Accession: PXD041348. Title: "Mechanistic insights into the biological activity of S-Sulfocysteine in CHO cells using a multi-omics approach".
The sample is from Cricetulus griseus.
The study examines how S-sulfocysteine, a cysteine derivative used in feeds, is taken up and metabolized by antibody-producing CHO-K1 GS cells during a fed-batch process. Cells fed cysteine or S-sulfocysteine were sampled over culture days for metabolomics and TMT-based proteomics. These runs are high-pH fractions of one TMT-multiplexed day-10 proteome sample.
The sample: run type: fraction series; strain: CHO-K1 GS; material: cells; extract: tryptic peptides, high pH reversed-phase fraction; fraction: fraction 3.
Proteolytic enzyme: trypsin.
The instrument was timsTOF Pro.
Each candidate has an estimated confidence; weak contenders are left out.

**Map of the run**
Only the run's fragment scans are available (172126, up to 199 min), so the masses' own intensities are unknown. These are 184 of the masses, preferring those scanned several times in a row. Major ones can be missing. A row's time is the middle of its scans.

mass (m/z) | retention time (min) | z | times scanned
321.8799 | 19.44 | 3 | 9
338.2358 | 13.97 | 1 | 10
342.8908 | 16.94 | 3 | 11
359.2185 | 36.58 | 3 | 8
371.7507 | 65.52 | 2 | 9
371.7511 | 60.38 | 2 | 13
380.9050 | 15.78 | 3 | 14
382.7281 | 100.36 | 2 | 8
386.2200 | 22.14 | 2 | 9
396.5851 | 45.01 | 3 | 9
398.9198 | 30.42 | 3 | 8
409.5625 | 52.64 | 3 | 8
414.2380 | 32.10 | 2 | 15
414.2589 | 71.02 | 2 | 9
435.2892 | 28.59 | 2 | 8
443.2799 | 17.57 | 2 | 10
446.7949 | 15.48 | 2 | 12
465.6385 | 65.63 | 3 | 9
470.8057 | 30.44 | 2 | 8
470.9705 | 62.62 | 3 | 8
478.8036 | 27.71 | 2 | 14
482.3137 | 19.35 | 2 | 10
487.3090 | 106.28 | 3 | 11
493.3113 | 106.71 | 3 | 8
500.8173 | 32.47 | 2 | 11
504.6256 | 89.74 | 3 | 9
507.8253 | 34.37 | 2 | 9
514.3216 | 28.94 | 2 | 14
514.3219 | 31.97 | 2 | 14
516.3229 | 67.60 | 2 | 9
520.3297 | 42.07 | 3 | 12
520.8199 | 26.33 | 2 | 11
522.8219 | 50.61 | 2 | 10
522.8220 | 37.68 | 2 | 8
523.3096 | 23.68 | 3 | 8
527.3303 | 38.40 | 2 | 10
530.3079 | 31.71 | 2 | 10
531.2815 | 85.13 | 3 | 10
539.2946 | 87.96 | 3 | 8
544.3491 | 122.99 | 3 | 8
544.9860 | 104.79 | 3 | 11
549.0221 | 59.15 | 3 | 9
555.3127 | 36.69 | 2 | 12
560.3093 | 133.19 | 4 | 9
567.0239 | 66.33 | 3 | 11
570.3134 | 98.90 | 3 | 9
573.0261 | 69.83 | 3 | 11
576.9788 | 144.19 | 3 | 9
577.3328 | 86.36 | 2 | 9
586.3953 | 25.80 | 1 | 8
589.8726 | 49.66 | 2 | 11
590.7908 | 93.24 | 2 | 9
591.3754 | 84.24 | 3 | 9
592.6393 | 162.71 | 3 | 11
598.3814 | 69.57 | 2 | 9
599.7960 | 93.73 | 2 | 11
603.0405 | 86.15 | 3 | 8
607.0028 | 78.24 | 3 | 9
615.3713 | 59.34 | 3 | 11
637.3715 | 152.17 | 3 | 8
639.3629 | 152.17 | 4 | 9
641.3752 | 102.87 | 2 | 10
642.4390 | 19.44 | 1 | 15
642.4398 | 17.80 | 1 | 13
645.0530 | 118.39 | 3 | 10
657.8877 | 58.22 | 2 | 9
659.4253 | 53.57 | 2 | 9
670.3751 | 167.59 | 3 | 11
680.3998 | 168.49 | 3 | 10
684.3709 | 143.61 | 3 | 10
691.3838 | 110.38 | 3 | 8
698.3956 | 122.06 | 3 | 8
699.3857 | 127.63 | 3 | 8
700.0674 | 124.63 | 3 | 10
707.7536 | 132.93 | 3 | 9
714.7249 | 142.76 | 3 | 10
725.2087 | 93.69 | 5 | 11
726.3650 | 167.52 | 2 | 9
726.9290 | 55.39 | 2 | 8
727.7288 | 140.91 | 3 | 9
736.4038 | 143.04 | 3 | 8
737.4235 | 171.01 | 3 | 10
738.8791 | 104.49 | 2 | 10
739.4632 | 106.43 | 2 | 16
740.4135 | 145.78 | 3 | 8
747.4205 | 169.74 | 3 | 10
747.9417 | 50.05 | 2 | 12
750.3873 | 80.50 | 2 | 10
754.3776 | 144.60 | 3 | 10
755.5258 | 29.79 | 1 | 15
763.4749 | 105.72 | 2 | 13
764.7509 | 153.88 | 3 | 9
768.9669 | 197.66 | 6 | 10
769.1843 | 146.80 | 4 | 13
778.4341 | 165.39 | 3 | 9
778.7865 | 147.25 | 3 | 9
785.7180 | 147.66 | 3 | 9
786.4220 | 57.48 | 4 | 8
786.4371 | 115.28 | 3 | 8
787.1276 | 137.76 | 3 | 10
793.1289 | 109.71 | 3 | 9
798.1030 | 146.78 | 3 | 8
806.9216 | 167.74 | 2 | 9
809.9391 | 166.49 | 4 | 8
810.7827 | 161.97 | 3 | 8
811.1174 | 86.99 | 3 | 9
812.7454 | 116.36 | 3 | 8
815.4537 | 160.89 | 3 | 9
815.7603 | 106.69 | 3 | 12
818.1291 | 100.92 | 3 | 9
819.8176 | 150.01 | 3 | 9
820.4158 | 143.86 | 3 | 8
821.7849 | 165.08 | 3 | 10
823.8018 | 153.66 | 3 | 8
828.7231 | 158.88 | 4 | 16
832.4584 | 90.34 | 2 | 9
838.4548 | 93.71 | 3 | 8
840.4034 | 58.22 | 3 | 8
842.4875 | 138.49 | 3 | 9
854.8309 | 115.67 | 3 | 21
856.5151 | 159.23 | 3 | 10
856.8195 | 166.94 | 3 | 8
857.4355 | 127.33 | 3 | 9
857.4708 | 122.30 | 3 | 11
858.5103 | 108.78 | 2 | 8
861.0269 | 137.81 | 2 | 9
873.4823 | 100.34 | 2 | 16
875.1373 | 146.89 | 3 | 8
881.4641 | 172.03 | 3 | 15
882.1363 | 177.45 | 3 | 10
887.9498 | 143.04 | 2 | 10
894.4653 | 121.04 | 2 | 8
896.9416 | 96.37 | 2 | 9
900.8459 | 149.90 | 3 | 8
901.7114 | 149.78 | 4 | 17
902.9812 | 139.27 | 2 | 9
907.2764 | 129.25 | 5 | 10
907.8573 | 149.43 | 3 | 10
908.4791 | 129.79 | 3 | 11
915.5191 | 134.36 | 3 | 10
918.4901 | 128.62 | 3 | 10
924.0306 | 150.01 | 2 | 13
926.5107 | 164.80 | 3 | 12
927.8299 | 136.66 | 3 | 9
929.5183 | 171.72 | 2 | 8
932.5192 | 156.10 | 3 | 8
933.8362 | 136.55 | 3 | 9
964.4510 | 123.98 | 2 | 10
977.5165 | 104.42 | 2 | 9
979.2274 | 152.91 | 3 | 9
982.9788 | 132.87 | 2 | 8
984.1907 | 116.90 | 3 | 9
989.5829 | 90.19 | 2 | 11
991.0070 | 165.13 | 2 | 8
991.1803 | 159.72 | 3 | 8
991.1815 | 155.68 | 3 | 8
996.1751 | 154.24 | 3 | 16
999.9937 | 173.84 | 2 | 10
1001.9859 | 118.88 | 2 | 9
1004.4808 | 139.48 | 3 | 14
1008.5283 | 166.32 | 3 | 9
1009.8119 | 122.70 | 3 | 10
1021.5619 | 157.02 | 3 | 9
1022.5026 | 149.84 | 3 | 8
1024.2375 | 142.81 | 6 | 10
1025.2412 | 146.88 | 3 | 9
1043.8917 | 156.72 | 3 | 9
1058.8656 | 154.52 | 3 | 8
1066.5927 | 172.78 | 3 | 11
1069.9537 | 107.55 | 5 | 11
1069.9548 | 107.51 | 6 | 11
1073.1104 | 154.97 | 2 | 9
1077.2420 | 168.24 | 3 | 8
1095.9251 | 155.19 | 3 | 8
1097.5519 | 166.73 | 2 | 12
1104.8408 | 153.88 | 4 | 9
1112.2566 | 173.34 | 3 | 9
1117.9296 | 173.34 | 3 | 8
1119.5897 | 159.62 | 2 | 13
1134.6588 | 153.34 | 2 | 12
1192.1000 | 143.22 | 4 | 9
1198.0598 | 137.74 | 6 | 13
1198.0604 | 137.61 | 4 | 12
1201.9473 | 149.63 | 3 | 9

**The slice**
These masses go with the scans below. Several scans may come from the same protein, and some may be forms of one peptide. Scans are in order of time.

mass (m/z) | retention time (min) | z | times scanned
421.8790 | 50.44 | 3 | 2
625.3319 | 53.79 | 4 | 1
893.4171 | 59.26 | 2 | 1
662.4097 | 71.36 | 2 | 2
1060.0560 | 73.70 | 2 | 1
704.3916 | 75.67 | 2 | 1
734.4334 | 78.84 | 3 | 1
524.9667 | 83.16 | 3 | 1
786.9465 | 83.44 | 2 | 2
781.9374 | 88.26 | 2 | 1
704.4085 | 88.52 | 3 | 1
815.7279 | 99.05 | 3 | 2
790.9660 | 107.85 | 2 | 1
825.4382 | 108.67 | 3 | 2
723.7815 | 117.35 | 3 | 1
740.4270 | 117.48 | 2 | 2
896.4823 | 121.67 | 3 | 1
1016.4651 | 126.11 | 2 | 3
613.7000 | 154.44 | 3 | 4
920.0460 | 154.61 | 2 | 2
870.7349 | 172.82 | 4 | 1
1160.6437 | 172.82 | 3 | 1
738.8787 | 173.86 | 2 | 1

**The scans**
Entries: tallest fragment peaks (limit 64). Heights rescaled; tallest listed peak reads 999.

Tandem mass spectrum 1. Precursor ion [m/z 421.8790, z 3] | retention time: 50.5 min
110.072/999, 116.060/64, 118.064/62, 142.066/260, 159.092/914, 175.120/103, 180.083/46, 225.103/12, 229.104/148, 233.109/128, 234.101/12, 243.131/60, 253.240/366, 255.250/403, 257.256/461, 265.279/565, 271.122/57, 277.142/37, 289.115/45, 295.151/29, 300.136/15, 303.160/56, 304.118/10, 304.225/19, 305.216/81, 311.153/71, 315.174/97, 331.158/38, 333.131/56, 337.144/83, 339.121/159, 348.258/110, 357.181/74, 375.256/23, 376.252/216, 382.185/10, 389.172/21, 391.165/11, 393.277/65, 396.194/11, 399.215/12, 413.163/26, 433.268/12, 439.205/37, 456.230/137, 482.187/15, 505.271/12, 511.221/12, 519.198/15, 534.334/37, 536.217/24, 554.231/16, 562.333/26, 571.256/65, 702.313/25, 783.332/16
Peptide: (+304.21)-AWMDGSHR, probability 99%
Source protein: Prolow-density lipoprotein receptor-related protein 1 (Lrp1, A0A8C2LX46)
Labelled peaks: imm. H (110.07), imm. W (159.09), y1 (175.12), y2-17 (295.15), whole tag (305.22), a1 (348.26), b1 (376.25), y3-17 (382.19), y3 (399.22), y4-17 (439.21), y4 (456.23), a2 (534.33), y5-17 (554.23), b2 (562.33), y5 (571.26)

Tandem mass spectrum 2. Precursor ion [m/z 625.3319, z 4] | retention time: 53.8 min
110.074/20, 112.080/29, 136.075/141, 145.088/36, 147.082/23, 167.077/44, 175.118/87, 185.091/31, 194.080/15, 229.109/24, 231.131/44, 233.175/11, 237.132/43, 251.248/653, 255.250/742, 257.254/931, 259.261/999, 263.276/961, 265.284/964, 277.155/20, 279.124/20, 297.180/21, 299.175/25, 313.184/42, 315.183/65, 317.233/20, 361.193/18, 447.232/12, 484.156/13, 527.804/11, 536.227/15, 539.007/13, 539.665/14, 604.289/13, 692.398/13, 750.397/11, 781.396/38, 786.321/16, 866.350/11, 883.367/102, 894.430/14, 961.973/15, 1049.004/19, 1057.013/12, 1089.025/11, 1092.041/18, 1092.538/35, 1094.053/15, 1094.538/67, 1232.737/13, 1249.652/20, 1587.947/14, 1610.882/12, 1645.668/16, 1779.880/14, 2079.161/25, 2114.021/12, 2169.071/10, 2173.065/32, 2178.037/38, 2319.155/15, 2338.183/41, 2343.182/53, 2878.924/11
Peptide: (+304.21)-DK(+304.21)SDEK(+304.21)PSYC(+57.02)NSR, probability 90%
Source protein: Prolow-density lipoprotein receptor-related protein 1 (Lrp1, A0A8C2LX46)
Labelled peaks: imm. Y (136.08), y1 (175.12), b4^2+ (527.80), y4 (536.23), y6 (786.32), y7-17 (866.35), y7 (883.37), p^2+ (1249.65)

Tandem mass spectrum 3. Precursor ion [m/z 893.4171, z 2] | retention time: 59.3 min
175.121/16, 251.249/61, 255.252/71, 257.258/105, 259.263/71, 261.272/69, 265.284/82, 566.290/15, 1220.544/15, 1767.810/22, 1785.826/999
Peptide: (+304.21)-TC(+57.02)PPNQFSC(+57.02)ASGR, probability 60%
Source protein: Prolow-density lipoprotein receptor-related protein 1 (Lrp1, A0A8C2LX46), if the peptide is right
Labelled peaks: y1 (175.12), b2 (566.29), y11 (1220.54), p (1785.83)

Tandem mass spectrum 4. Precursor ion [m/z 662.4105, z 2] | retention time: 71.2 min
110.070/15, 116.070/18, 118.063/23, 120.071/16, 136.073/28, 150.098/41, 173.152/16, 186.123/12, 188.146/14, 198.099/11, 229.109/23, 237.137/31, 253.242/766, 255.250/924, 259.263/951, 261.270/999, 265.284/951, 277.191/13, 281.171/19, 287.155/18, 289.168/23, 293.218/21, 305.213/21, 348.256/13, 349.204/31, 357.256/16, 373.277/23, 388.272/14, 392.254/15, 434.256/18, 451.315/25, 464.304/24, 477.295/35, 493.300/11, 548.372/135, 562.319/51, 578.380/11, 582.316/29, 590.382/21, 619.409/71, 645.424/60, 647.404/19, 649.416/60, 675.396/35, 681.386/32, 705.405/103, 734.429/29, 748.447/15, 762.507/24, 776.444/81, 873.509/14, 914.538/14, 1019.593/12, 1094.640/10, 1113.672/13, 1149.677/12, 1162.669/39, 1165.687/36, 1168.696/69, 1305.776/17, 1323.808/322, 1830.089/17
Peptide: (+304.21)-ATIDAPK(+304.21), probability 60%
Source protein: Prolow-density lipoprotein receptor-related protein 1 (Lrp1, A0A8C2LX46), if the peptide is right
Labelled peaks: whole tag (305.21), a1 (348.26), y1 (451.32), b2 (477.30), y2 (548.37), b3 (590.38), y3 (619.41), b4 (705.41), y4 (734.43), a5 (748.45), b5 (776.44), b6 (873.51), p (1323.81)

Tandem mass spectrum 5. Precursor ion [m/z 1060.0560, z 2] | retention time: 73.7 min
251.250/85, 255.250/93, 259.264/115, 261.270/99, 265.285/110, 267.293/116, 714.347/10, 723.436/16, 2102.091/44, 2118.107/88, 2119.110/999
Peptide: (+304.21)-MYDAQQQQVGTNK(+304.21), probability 60%
Source protein: Prolow-density lipoprotein receptor-related protein 1 (Lrp1, A0A8C2LX46), if the peptide is right
Labelled peaks: b3 (714.35), y4 (723.44), p (2119.11)

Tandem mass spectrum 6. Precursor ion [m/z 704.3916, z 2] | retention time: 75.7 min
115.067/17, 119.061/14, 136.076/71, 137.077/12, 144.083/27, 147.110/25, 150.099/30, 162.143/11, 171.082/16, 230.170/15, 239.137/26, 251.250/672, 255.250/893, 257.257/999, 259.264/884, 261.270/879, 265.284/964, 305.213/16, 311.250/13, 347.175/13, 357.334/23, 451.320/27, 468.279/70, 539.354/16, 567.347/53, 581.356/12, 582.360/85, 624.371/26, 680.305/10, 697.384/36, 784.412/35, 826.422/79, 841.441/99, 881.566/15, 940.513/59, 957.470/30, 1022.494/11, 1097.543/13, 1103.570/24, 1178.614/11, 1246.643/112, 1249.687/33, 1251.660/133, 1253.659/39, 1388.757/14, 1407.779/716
Peptide: (+304.21)-YVGSDMK(+304.21), probability 90%
Source protein: Prolow-density lipoprotein receptor-related protein 1 (Lrp1, A0A8C2LX46)
Labelled peaks: imm. Y (136.08), whole tag (305.21), y1 (451.32), b1 (468.28), a2 (539.35), b2 (567.35), y2 (582.36), b3 (624.37), y3 (697.38), y4 (784.41), b5 (826.42), y5 (841.44), y6 (940.51), b6 (957.47), p (1407.78)

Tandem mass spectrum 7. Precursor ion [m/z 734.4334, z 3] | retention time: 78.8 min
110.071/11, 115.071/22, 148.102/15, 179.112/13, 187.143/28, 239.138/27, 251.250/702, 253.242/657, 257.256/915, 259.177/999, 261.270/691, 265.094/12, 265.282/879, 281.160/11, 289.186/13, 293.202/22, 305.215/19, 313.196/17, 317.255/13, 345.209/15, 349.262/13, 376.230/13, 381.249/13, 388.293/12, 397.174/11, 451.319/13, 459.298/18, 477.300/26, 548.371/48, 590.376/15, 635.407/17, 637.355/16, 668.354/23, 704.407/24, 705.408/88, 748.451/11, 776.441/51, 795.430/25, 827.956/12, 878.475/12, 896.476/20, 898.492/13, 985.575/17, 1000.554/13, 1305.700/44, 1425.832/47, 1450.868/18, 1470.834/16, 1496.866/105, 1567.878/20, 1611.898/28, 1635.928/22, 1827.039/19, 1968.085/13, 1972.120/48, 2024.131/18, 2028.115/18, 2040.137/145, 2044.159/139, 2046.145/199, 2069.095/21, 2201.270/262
Peptide: (+304.21)-ATIDAPK(+304.21)TC(+57.02)SPK(+304.21), probability 90%
Source protein: Prolow-density lipoprotein receptor-related protein 1 (Lrp1, A0A8C2LX46)
Labelled peaks: whole tag (305.22), y1 (451.32), b2 (477.30), y2 (548.37), b3 (590.38), y3 (635.41), y7-18^2+ (704.41), b4 (705.41), a5 (748.45), b5 (776.44), y4 (795.43), y5-18 (878.48), y5 (896.48), y7 (1425.83), y8 (1496.87), y9 (1611.90), p (2201.27)

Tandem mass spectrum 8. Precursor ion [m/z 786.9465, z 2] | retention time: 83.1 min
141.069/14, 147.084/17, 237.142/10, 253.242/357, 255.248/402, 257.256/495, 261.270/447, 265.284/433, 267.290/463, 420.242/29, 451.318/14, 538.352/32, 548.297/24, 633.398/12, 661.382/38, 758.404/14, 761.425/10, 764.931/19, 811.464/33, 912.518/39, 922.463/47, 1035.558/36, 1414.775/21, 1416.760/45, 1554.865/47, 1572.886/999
Peptide: (+304.21)-DQITC(+57.02)ISK(+304.21), probability 90%
Source protein: Prolow-density lipoprotein receptor-related protein 1 (Lrp1, A0A8C2LX46)
Labelled peaks: b1 (420.24), y1 (451.32), y2 (538.35), b2 (548.30), a3 (633.40), b3 (661.38), y4 (811.46), y5 (912.52), b5 (922.46), b6 (1035.56), p (1572.89)

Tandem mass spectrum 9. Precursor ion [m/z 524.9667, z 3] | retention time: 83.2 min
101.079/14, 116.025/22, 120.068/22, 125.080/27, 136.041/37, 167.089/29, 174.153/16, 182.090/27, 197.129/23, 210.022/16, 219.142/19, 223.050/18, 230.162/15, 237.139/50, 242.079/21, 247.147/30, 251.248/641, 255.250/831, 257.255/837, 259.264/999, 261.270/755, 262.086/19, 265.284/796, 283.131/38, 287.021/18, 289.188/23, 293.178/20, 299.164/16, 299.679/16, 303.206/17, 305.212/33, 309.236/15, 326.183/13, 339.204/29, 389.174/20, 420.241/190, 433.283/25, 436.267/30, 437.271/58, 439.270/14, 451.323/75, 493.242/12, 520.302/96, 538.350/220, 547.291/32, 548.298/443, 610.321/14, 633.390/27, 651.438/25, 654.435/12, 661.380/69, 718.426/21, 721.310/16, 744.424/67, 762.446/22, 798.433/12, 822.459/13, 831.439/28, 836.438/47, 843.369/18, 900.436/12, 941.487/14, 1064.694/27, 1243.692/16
Same neutral mass as scan 8, at another charge and at about the same time. The peaks in common include scan 8's b1, b2, b3, y1 and y2.
Peptide: (+304.21)-DQITC(+57.02)ISK(+304.21), probability 99%
Source protein: Prolow-density lipoprotein receptor-related protein 1 (Lrp1, A0A8C2LX46)
Labelled peaks: whole tag (305.21), b1 (420.24), y1 (451.32), a2 (520.30), y2 (538.35), b2 (548.30), a3 (633.39), y3 (651.44), b3 (661.38), b4-18 (744.42), b4 (762.45)

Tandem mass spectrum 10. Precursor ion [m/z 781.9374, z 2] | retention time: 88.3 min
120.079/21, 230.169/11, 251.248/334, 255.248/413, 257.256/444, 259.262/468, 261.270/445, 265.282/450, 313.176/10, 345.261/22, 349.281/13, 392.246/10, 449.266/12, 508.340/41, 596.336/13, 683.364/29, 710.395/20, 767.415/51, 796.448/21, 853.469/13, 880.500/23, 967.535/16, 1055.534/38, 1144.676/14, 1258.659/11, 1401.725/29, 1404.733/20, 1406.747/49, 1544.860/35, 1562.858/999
Peptide: (+304.21)-SGFSLGSDGK(+304.21), probability 90%
Source protein: Prolow-density lipoprotein receptor-related protein 1 (Lrp1, A0A8C2LX46)
Labelled peaks: imm. F (120.08), b1 (392.25), b2 (449.27), y2 (508.34), b3 (596.34), b4 (683.36), y4 (710.40), y5 (767.42), b5 (796.45), b6 (853.47), y6 (880.50), y7 (967.54), b8 (1055.53), p (1562.86)

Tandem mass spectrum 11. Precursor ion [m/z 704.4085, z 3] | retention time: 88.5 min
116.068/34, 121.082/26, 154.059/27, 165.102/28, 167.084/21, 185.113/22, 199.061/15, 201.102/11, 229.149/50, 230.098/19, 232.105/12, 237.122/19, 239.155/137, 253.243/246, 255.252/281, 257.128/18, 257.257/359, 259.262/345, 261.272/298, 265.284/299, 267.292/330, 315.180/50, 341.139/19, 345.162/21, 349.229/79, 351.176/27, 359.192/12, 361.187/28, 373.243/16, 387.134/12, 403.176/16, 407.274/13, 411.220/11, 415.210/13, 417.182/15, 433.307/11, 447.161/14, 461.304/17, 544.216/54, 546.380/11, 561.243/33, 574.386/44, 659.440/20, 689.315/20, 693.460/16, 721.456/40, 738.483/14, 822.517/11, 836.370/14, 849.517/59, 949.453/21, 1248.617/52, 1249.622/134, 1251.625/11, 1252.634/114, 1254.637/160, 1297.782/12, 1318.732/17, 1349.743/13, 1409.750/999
Peptide: (+304.21)-LGVK(+304.21)GVLFQPC(+57.02)ER, probability 90%
Source protein: Prolow-density lipoprotein receptor-related protein 1 (Lrp1, A0A8C2LX46)
Labelled peaks: y3-17 (447.16), y4-17 (544.22), y4 (561.24), b3 (574.39), y6 (836.37), y7 (949.45)

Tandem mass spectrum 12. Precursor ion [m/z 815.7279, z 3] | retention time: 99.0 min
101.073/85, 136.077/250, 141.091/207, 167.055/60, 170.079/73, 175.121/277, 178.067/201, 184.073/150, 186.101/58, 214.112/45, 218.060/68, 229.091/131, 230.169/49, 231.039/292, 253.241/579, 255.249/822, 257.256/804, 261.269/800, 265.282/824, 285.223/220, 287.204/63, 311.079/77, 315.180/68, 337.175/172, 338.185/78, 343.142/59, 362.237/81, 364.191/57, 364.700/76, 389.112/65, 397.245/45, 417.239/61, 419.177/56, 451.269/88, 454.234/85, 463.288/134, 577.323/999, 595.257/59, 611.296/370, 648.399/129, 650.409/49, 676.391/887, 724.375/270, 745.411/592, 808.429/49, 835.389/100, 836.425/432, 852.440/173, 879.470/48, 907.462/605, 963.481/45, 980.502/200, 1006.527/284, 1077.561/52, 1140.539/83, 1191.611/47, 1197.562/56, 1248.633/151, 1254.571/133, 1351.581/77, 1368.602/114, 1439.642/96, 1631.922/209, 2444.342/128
Peptide: (+304.21)-GTNVC(+57.02)AVANGGC(+57.02)QQLC(+57.02)LYR, probability 99%
Source protein: Prolow-density lipoprotein receptor-related protein 1 (Lrp1, A0A8C2LX46)
Labelled peaks: imm. Y (136.08), y1 (175.12), GC(+57.02) internal (218.06), NGG internal (229.09), y2 (338.19), b1 (362.24), y3 (451.27), b2 (463.29), b3 (577.32), y4 (611.30), a4 (648.40), b4 (676.39), y5 (724.38), a5 (808.43), b5 (836.43), y6 (852.44), a6 (879.47), b6 (907.46), y7-17 (963.48), y7 (980.50), b7 (1006.53), b8 (1077.56), y8 (1140.54), b9 (1191.61), y9 (1197.56), b10 (1248.63), y10 (1254.57), y11-17 (1351.58), y11 (1368.60), y12 (1439.64)

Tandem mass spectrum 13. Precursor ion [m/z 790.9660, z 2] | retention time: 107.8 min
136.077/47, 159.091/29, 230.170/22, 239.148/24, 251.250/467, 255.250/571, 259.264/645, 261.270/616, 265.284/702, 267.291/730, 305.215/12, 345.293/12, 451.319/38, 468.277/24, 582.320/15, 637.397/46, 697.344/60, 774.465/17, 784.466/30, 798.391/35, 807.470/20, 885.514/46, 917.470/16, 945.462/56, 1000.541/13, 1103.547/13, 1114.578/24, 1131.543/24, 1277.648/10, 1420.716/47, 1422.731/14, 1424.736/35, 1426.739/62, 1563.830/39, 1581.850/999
Peptide: (+304.21)-GIALDPAMGK(+304.21), probability 60%
Source protein: Prolow-density lipoprotein receptor-related protein 1 (Lrp1, A0A8C2LX46), if the peptide is right
Labelled peaks: whole tag (305.22), y1 (451.32), b5 (774.47), y5 (807.47)

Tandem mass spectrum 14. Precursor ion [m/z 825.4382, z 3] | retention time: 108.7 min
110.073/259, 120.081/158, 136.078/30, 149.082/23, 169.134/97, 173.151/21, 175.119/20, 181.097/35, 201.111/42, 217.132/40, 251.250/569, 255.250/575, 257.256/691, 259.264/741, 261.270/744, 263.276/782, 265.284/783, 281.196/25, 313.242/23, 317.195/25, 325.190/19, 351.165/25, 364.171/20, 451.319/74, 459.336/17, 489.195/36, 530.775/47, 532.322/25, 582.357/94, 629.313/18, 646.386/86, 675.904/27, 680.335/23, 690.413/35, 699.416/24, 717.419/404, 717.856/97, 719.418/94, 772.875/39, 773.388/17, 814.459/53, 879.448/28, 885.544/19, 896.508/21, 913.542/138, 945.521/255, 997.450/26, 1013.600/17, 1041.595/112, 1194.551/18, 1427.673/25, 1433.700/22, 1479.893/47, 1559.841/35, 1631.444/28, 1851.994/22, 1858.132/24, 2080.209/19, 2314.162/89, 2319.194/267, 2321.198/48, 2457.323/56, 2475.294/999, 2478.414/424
Peptide: (+304.21)-NLNAPVQPFEDPEHMK(+304.21), probability 99%
Source protein: Prolow-density lipoprotein receptor-related protein 1 (Lrp1, A0A8C2LX46)
Labelled peaks: imm. H (110.07), imm. F (120.08), y1 (451.32), y6^2+ (530.78), y2 (582.36), b3 (646.39), b4-18 (699.42), b4 (717.42), y3 (719.42), y10-17^2+ (772.88), b5 (814.46), y12^2+ (879.45), a6 (885.54), b6-17 (896.51), b6 (913.54), y5 (945.52), a7 (1013.60), b7 (1041.60), y9 (1433.70)

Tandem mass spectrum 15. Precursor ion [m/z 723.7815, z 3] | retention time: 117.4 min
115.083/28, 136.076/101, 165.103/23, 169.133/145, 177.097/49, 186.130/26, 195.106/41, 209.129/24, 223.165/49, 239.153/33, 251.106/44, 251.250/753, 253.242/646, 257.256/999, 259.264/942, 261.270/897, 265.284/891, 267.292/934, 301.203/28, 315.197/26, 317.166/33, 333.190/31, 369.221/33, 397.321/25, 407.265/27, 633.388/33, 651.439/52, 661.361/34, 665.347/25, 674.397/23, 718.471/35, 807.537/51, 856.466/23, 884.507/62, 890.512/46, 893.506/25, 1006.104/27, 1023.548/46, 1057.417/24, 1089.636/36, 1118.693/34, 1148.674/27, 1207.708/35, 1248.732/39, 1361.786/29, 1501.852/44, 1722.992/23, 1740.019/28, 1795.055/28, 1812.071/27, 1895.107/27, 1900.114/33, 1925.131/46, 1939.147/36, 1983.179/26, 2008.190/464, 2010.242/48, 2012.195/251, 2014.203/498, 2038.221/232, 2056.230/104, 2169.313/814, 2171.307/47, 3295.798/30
Peptide: (+304.21)-AK(+304.21)NEPVDRPPVLLI, probability 75%
Source protein: Prolow-density lipoprotein receptor-related protein 1 (Lrp1, A0A8C2LX46), if the peptide is right
Labelled peaks: y6 (651.44), y7 (807.54), y10 (1118.69), b5 (1148.67), y12 (1361.79), b8-17 (1501.85), b11-17 (1795.06), b11 (1812.07), b12 (1925.13), b13 (2038.22), p (2169.31)

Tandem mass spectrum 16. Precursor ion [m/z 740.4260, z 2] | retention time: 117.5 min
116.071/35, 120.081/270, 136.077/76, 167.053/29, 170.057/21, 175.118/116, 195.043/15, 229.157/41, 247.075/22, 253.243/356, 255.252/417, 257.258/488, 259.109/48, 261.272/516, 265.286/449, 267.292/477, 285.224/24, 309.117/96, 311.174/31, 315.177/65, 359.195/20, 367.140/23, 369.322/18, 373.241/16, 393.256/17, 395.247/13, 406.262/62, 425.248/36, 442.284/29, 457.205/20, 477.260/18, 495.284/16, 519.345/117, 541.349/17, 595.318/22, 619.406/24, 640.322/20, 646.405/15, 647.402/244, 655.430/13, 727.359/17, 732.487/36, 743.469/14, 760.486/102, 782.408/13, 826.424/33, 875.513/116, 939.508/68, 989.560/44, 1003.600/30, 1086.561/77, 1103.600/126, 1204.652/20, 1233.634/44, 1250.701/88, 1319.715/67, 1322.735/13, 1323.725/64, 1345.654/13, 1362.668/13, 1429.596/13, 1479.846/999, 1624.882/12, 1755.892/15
Peptide: (+304.21)-GDYSVLVPGLR, probability 90%
Source protein: Prolow-density lipoprotein receptor-related protein 1 (Lrp1, A0A8C2LX46)
Labelled peaks: imm. Y (136.08), y1 (175.12), y4-17 (425.25), y4 (442.28), b2 (477.26), y5 (541.35), b3 (640.32), b4 (727.36), b5 (826.42), b6 (939.51), y9 (1003.60), p (1479.85)

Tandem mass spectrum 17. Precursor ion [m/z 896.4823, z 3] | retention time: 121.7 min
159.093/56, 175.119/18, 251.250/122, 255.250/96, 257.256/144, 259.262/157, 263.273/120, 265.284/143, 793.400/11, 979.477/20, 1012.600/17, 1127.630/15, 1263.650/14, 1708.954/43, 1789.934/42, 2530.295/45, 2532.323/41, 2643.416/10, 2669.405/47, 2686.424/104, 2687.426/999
Peptide: (+304.21)-ETGSGGWPNGLTVDYLEK(+304.21)R, probability 90%
Source protein: Prolow-density lipoprotein receptor-related protein 1 (Lrp1, A0A8C2LX46)
Labelled peaks: imm. W (159.09), y1 (175.12), b6 (793.40), b7 (979.48), y5 (1012.60), y6 (1127.63), y12 (1708.95), p (2687.43)

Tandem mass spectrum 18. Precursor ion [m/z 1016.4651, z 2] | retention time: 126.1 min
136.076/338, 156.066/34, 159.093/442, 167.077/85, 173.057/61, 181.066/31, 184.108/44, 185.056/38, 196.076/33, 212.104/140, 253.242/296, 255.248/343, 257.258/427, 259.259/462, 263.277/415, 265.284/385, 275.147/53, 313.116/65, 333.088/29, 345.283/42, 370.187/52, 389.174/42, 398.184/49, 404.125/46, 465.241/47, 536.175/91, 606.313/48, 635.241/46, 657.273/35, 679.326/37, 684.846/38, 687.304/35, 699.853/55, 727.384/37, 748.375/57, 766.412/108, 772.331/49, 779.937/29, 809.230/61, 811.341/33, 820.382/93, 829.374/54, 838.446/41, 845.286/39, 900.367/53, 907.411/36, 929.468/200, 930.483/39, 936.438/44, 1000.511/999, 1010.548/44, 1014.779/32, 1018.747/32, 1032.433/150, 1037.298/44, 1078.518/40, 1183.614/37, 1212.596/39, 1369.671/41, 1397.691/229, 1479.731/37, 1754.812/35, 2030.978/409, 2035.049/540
Peptide: (+304.21)-TSLC(+57.02)YAPNWVC(+57.02)DGAN, probability 65%
Source protein: Prolow-density lipoprotein receptor-related protein 1 (Lrp1, A0A8C2LX46), if the peptide is right
Labelled peaks: imm. Y (136.08), imm. W (159.09), C(+57.02)DG internal (333.09), PNW internal (398.18), C(+57.02)DGA internal (404.13), y5 (536.18), y6 (635.24), b4 (766.41), b5 (929.47), b6 (1000.51), y9 (1032.43), b9 (1397.69), b10-17 (1479.73), b12-17 (1754.81)

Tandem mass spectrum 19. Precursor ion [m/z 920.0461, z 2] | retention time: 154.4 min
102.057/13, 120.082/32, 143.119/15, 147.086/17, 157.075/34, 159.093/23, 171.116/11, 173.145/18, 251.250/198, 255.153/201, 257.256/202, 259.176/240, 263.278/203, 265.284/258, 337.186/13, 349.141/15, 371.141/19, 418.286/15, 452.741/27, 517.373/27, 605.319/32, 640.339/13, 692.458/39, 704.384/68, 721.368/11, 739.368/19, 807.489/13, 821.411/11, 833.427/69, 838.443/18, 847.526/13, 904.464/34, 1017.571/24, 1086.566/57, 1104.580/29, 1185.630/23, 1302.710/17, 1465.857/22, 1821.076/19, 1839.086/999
Peptide: (+304.21)-LVSELWDAGIK(+304.21), probability 90%
Source protein: Histidine--tRNA ligase, cytoplasmic (Hars1, A0A8C2LIL4)
Labelled peaks: imm. W (159.09), b2 (517.37), y4 (692.46), y5 (807.49), p (1839.09)
Another precursor seems to contribute: (+304.21)-GGGEVEALSVVPSGQQGLAVFTSSSS, charge 3, m/z 918.81; its peaks: b4 (605.32), b6 (833.43), b7 (904.46), b9 (1104.58)

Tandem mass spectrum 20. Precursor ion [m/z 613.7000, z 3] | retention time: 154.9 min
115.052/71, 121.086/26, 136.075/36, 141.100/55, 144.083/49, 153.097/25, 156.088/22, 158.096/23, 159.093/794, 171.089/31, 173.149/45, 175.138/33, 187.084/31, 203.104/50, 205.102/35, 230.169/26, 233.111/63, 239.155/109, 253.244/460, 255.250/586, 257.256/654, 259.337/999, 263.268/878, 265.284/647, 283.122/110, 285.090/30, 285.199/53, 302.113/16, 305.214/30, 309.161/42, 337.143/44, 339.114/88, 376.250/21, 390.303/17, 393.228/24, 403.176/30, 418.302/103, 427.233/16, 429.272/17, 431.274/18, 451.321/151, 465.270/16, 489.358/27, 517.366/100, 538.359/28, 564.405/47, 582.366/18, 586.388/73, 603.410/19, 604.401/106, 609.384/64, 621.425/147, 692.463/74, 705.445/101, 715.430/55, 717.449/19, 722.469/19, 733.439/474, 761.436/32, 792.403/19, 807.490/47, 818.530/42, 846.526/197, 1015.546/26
The same neutral mass as scan 19, at another charge and at about the same time. Recurring here: scan 19's b2, y4 and y5.
Peptide: (+304.21)-LVSELWDAGIK(+304.21), probability 99%
Source protein: Histidine--tRNA ligase, cytoplasmic (Hars1, A0A8C2LIL4)
Labelled peaks: imm. W (159.09), whole tag (305.21), a1 (390.30), b1 (418.30), y1 (451.32), b2 (517.37), y2 (564.41), b3-18 (586.39), b3 (604.40), y3 (621.43), y4 (692.46), a4 (705.45), b4-18 (715.43), b4 (733.44), y5 (807.49), a5 (818.53), b5 (846.53)

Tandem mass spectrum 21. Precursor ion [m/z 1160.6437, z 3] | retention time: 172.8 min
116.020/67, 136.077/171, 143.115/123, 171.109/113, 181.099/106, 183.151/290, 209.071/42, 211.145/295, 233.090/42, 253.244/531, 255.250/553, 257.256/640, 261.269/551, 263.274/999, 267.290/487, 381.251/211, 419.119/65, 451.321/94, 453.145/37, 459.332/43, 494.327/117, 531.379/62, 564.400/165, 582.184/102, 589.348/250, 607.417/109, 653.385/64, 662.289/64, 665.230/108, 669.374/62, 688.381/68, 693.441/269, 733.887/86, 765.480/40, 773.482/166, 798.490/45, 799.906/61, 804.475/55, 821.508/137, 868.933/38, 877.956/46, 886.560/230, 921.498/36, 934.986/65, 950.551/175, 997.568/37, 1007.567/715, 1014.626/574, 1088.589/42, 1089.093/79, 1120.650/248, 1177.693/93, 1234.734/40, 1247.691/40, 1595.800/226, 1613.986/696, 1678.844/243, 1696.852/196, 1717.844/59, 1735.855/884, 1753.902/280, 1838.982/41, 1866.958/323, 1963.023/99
Peptide: (+304.21)-LLNQLQYC(+57.02)EETGIPLVAIIGEQELK(+304.21), probability 99%
Source protein: Histidine--tRNA ligase, cytoplasmic (Hars1, A0A8C2LIL4)
Labelled peaks: imm. Y (136.08), IP-28 internal (183.15), IP internal (211.15), GIPL internal (381.25), y1 (451.32), YC(+57.02)E internal (453.15), b2 (531.38), y2 (564.40), YC(+57.02)EE internal (582.18), PLVAII internal (607.42), y3 (693.44), b4 (773.48), y12-18^2+ (798.49), y4-17 (804.48), y4 (821.51), b5 (886.56), y5 (950.55), y6 (1007.57), b6 (1014.63), y7 (1120.65), b7 (1177.69), b10 (1595.80), y12 (1613.99), b11-18 (1678.84), b11 (1696.85), b12-18 (1735.86), b12 (1753.90), b13 (1866.96)

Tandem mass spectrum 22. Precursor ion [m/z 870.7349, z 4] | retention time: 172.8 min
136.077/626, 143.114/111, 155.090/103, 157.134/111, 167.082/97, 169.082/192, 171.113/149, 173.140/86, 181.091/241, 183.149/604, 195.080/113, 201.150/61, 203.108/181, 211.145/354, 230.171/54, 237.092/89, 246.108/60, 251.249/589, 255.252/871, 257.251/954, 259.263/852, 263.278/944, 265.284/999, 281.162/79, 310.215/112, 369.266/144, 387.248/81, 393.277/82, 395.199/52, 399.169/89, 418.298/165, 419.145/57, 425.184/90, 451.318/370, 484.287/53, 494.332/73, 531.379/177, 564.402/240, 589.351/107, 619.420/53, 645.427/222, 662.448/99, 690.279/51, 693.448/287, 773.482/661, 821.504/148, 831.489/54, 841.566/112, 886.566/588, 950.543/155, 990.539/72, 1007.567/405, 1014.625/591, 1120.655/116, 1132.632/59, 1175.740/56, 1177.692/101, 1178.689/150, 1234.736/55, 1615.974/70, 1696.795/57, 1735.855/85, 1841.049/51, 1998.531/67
The same neutral mass as scan 21, in a different charge state and at about the same time. The peaks in common include scan 21's b7, y1, y2, y3, y4, y5, y6 and y7.
Peptide: (+304.21)-LLNQLQYC(+57.02)EETGIPLVAIIGEQELK(+304.21), probability 99%
Source protein: Histidine--tRNA ligase, cytoplasmic (Hars1, A0A8C2LIL4)
Labelled peaks: imm. Y (136.08), b1 (418.30), y1 (451.32), PLVAI internal (494.33), b2 (531.38), y2 (564.40), b3 (645.43), y3 (693.45), b4 (773.48), y4 (821.50), b5 (886.57), y5 (950.54), y6-17 (990.54), y6 (1007.57), b6 (1014.63), y7 (1120.66), b7 (1177.69), b12-18 (1735.86)

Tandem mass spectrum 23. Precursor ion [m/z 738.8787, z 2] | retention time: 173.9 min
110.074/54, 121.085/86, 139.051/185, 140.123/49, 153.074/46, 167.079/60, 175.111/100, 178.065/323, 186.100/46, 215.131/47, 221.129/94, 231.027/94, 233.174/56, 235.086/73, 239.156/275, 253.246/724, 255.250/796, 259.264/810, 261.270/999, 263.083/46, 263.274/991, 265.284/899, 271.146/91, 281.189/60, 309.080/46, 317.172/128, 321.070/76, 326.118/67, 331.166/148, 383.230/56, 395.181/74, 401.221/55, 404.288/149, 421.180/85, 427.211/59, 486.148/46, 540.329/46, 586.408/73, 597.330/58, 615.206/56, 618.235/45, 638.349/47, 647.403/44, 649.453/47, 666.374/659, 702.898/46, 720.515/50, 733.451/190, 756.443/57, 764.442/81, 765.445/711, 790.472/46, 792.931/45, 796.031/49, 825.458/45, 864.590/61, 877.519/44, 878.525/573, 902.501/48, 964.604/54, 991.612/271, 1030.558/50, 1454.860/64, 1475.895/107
Peptide: (+304.21)-VFDVIIC(+57.02)C(+57.02)F, probability 99%
Source protein: Histidine--tRNA ligase, cytoplasmic (Hars1, A0A8C2LIL4)
Labelled peaks: y2 (326.12), b1 (404.29), y3 (486.15), b3 (666.37), b4 (765.45), b5 (878.53), b6 (991.61)

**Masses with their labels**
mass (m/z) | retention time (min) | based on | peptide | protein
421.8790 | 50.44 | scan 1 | (+304.21)-AWMDGSHR | Lrp1
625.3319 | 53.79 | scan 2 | (+304.21)-DK(+304.21)SDEK(+304.21)PSYC(+57.02)NSR | Lrp1
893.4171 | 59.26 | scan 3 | (+304.21)-TC(+57.02)PPNQFSC(+57.02)ASGR (uncertain) | Lrp1, if the peptide is right
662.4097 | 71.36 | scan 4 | (+304.21)-ATIDAPK(+304.21) (uncertain) | Lrp1, if the peptide is right
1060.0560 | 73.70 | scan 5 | (+304.21)-MYDAQQQQVGTNK(+304.21) (uncertain) | Lrp1, if the peptide is right
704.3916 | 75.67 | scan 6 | (+304.21)-YVGSDMK(+304.21) | Lrp1
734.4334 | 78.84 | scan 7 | (+304.21)-ATIDAPK(+304.21)TC(+57.02)SPK(+304.21) | Lrp1
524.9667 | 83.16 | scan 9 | (+304.21)-DQITC(+57.02)ISK(+304.21) | Lrp1
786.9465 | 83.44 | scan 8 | (+304.21)-DQITC(+57.02)ISK(+304.21) | Lrp1
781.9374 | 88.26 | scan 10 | (+304.21)-SGFSLGSDGK(+304.21) | Lrp1
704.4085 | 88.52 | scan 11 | (+304.21)-LGVK(+304.21)GVLFQPC(+57.02)ER | Lrp1
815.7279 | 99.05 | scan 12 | (+304.21)-GTNVC(+57.02)AVANGGC(+57.02)QQLC(+57.02)LYR | Lrp1
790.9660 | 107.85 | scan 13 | (+304.21)-GIALDPAMGK(+304.21) (uncertain) | Lrp1, if the peptide is right
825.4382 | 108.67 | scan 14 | (+304.21)-NLNAPVQPFEDPEHMK(+304.21) | Lrp1
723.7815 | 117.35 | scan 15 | (+304.21)-AK(+304.21)NEPVDRPPVLLI (uncertain) | Lrp1, if the peptide is right
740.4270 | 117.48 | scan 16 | (+304.21)-GDYSVLVPGLR | Lrp1
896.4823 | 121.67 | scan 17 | (+304.21)-ETGSGGWPNGLTVDYLEK(+304.21)R | Lrp1
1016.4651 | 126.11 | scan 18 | (+304.21)-TSLC(+57.02)YAPNWVC(+57.02)DGAN (uncertain) | Lrp1, if the peptide is right
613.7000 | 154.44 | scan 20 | (+304.21)-LVSELWDAGIK(+304.21) | Hars1
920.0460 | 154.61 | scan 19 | (+304.21)-LVSELWDAGIK(+304.21) | Hars1
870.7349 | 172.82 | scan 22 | (+304.21)-LLNQLQYC(+57.02)EETGIPLVAIIGEQELK(+304.21) | Hars1
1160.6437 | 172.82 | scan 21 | (+304.21)-LLNQLQYC(+57.02)EETGIPLVAIIGEQELK(+304.21) | Hars1
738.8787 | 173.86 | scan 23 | (+304.21)-VFDVIIC(+57.02)C(+57.02)F | Hars1

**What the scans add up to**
- Scans 1, 2, 6, 7, 8, 9, 10, 11, 12, 14, 16 and 17: 11 peptides of Prolow-density lipoprotein receptor-related protein 1 (Lrp1, A0A8C2LX46). These scans cover residues 20-31, 37-44, 509-518, 683-690, 1288-1298, 1430-1448, 2155-2173, 2219-2234, 2448-2454, 2552-2564 and 2650-2662 of its 4544 residues. Scans 3, 4, 5, 13, 15 and 18 may belong here too.
- Scans 19, 20, 21, 22 and 23: 3 peptides of Histidine--tRNA ligase, cytoplasmic (Hars1, A0A8C2LIL4). These scans cover residues 76-84, 427-437 and 448-472 of its 509 residues.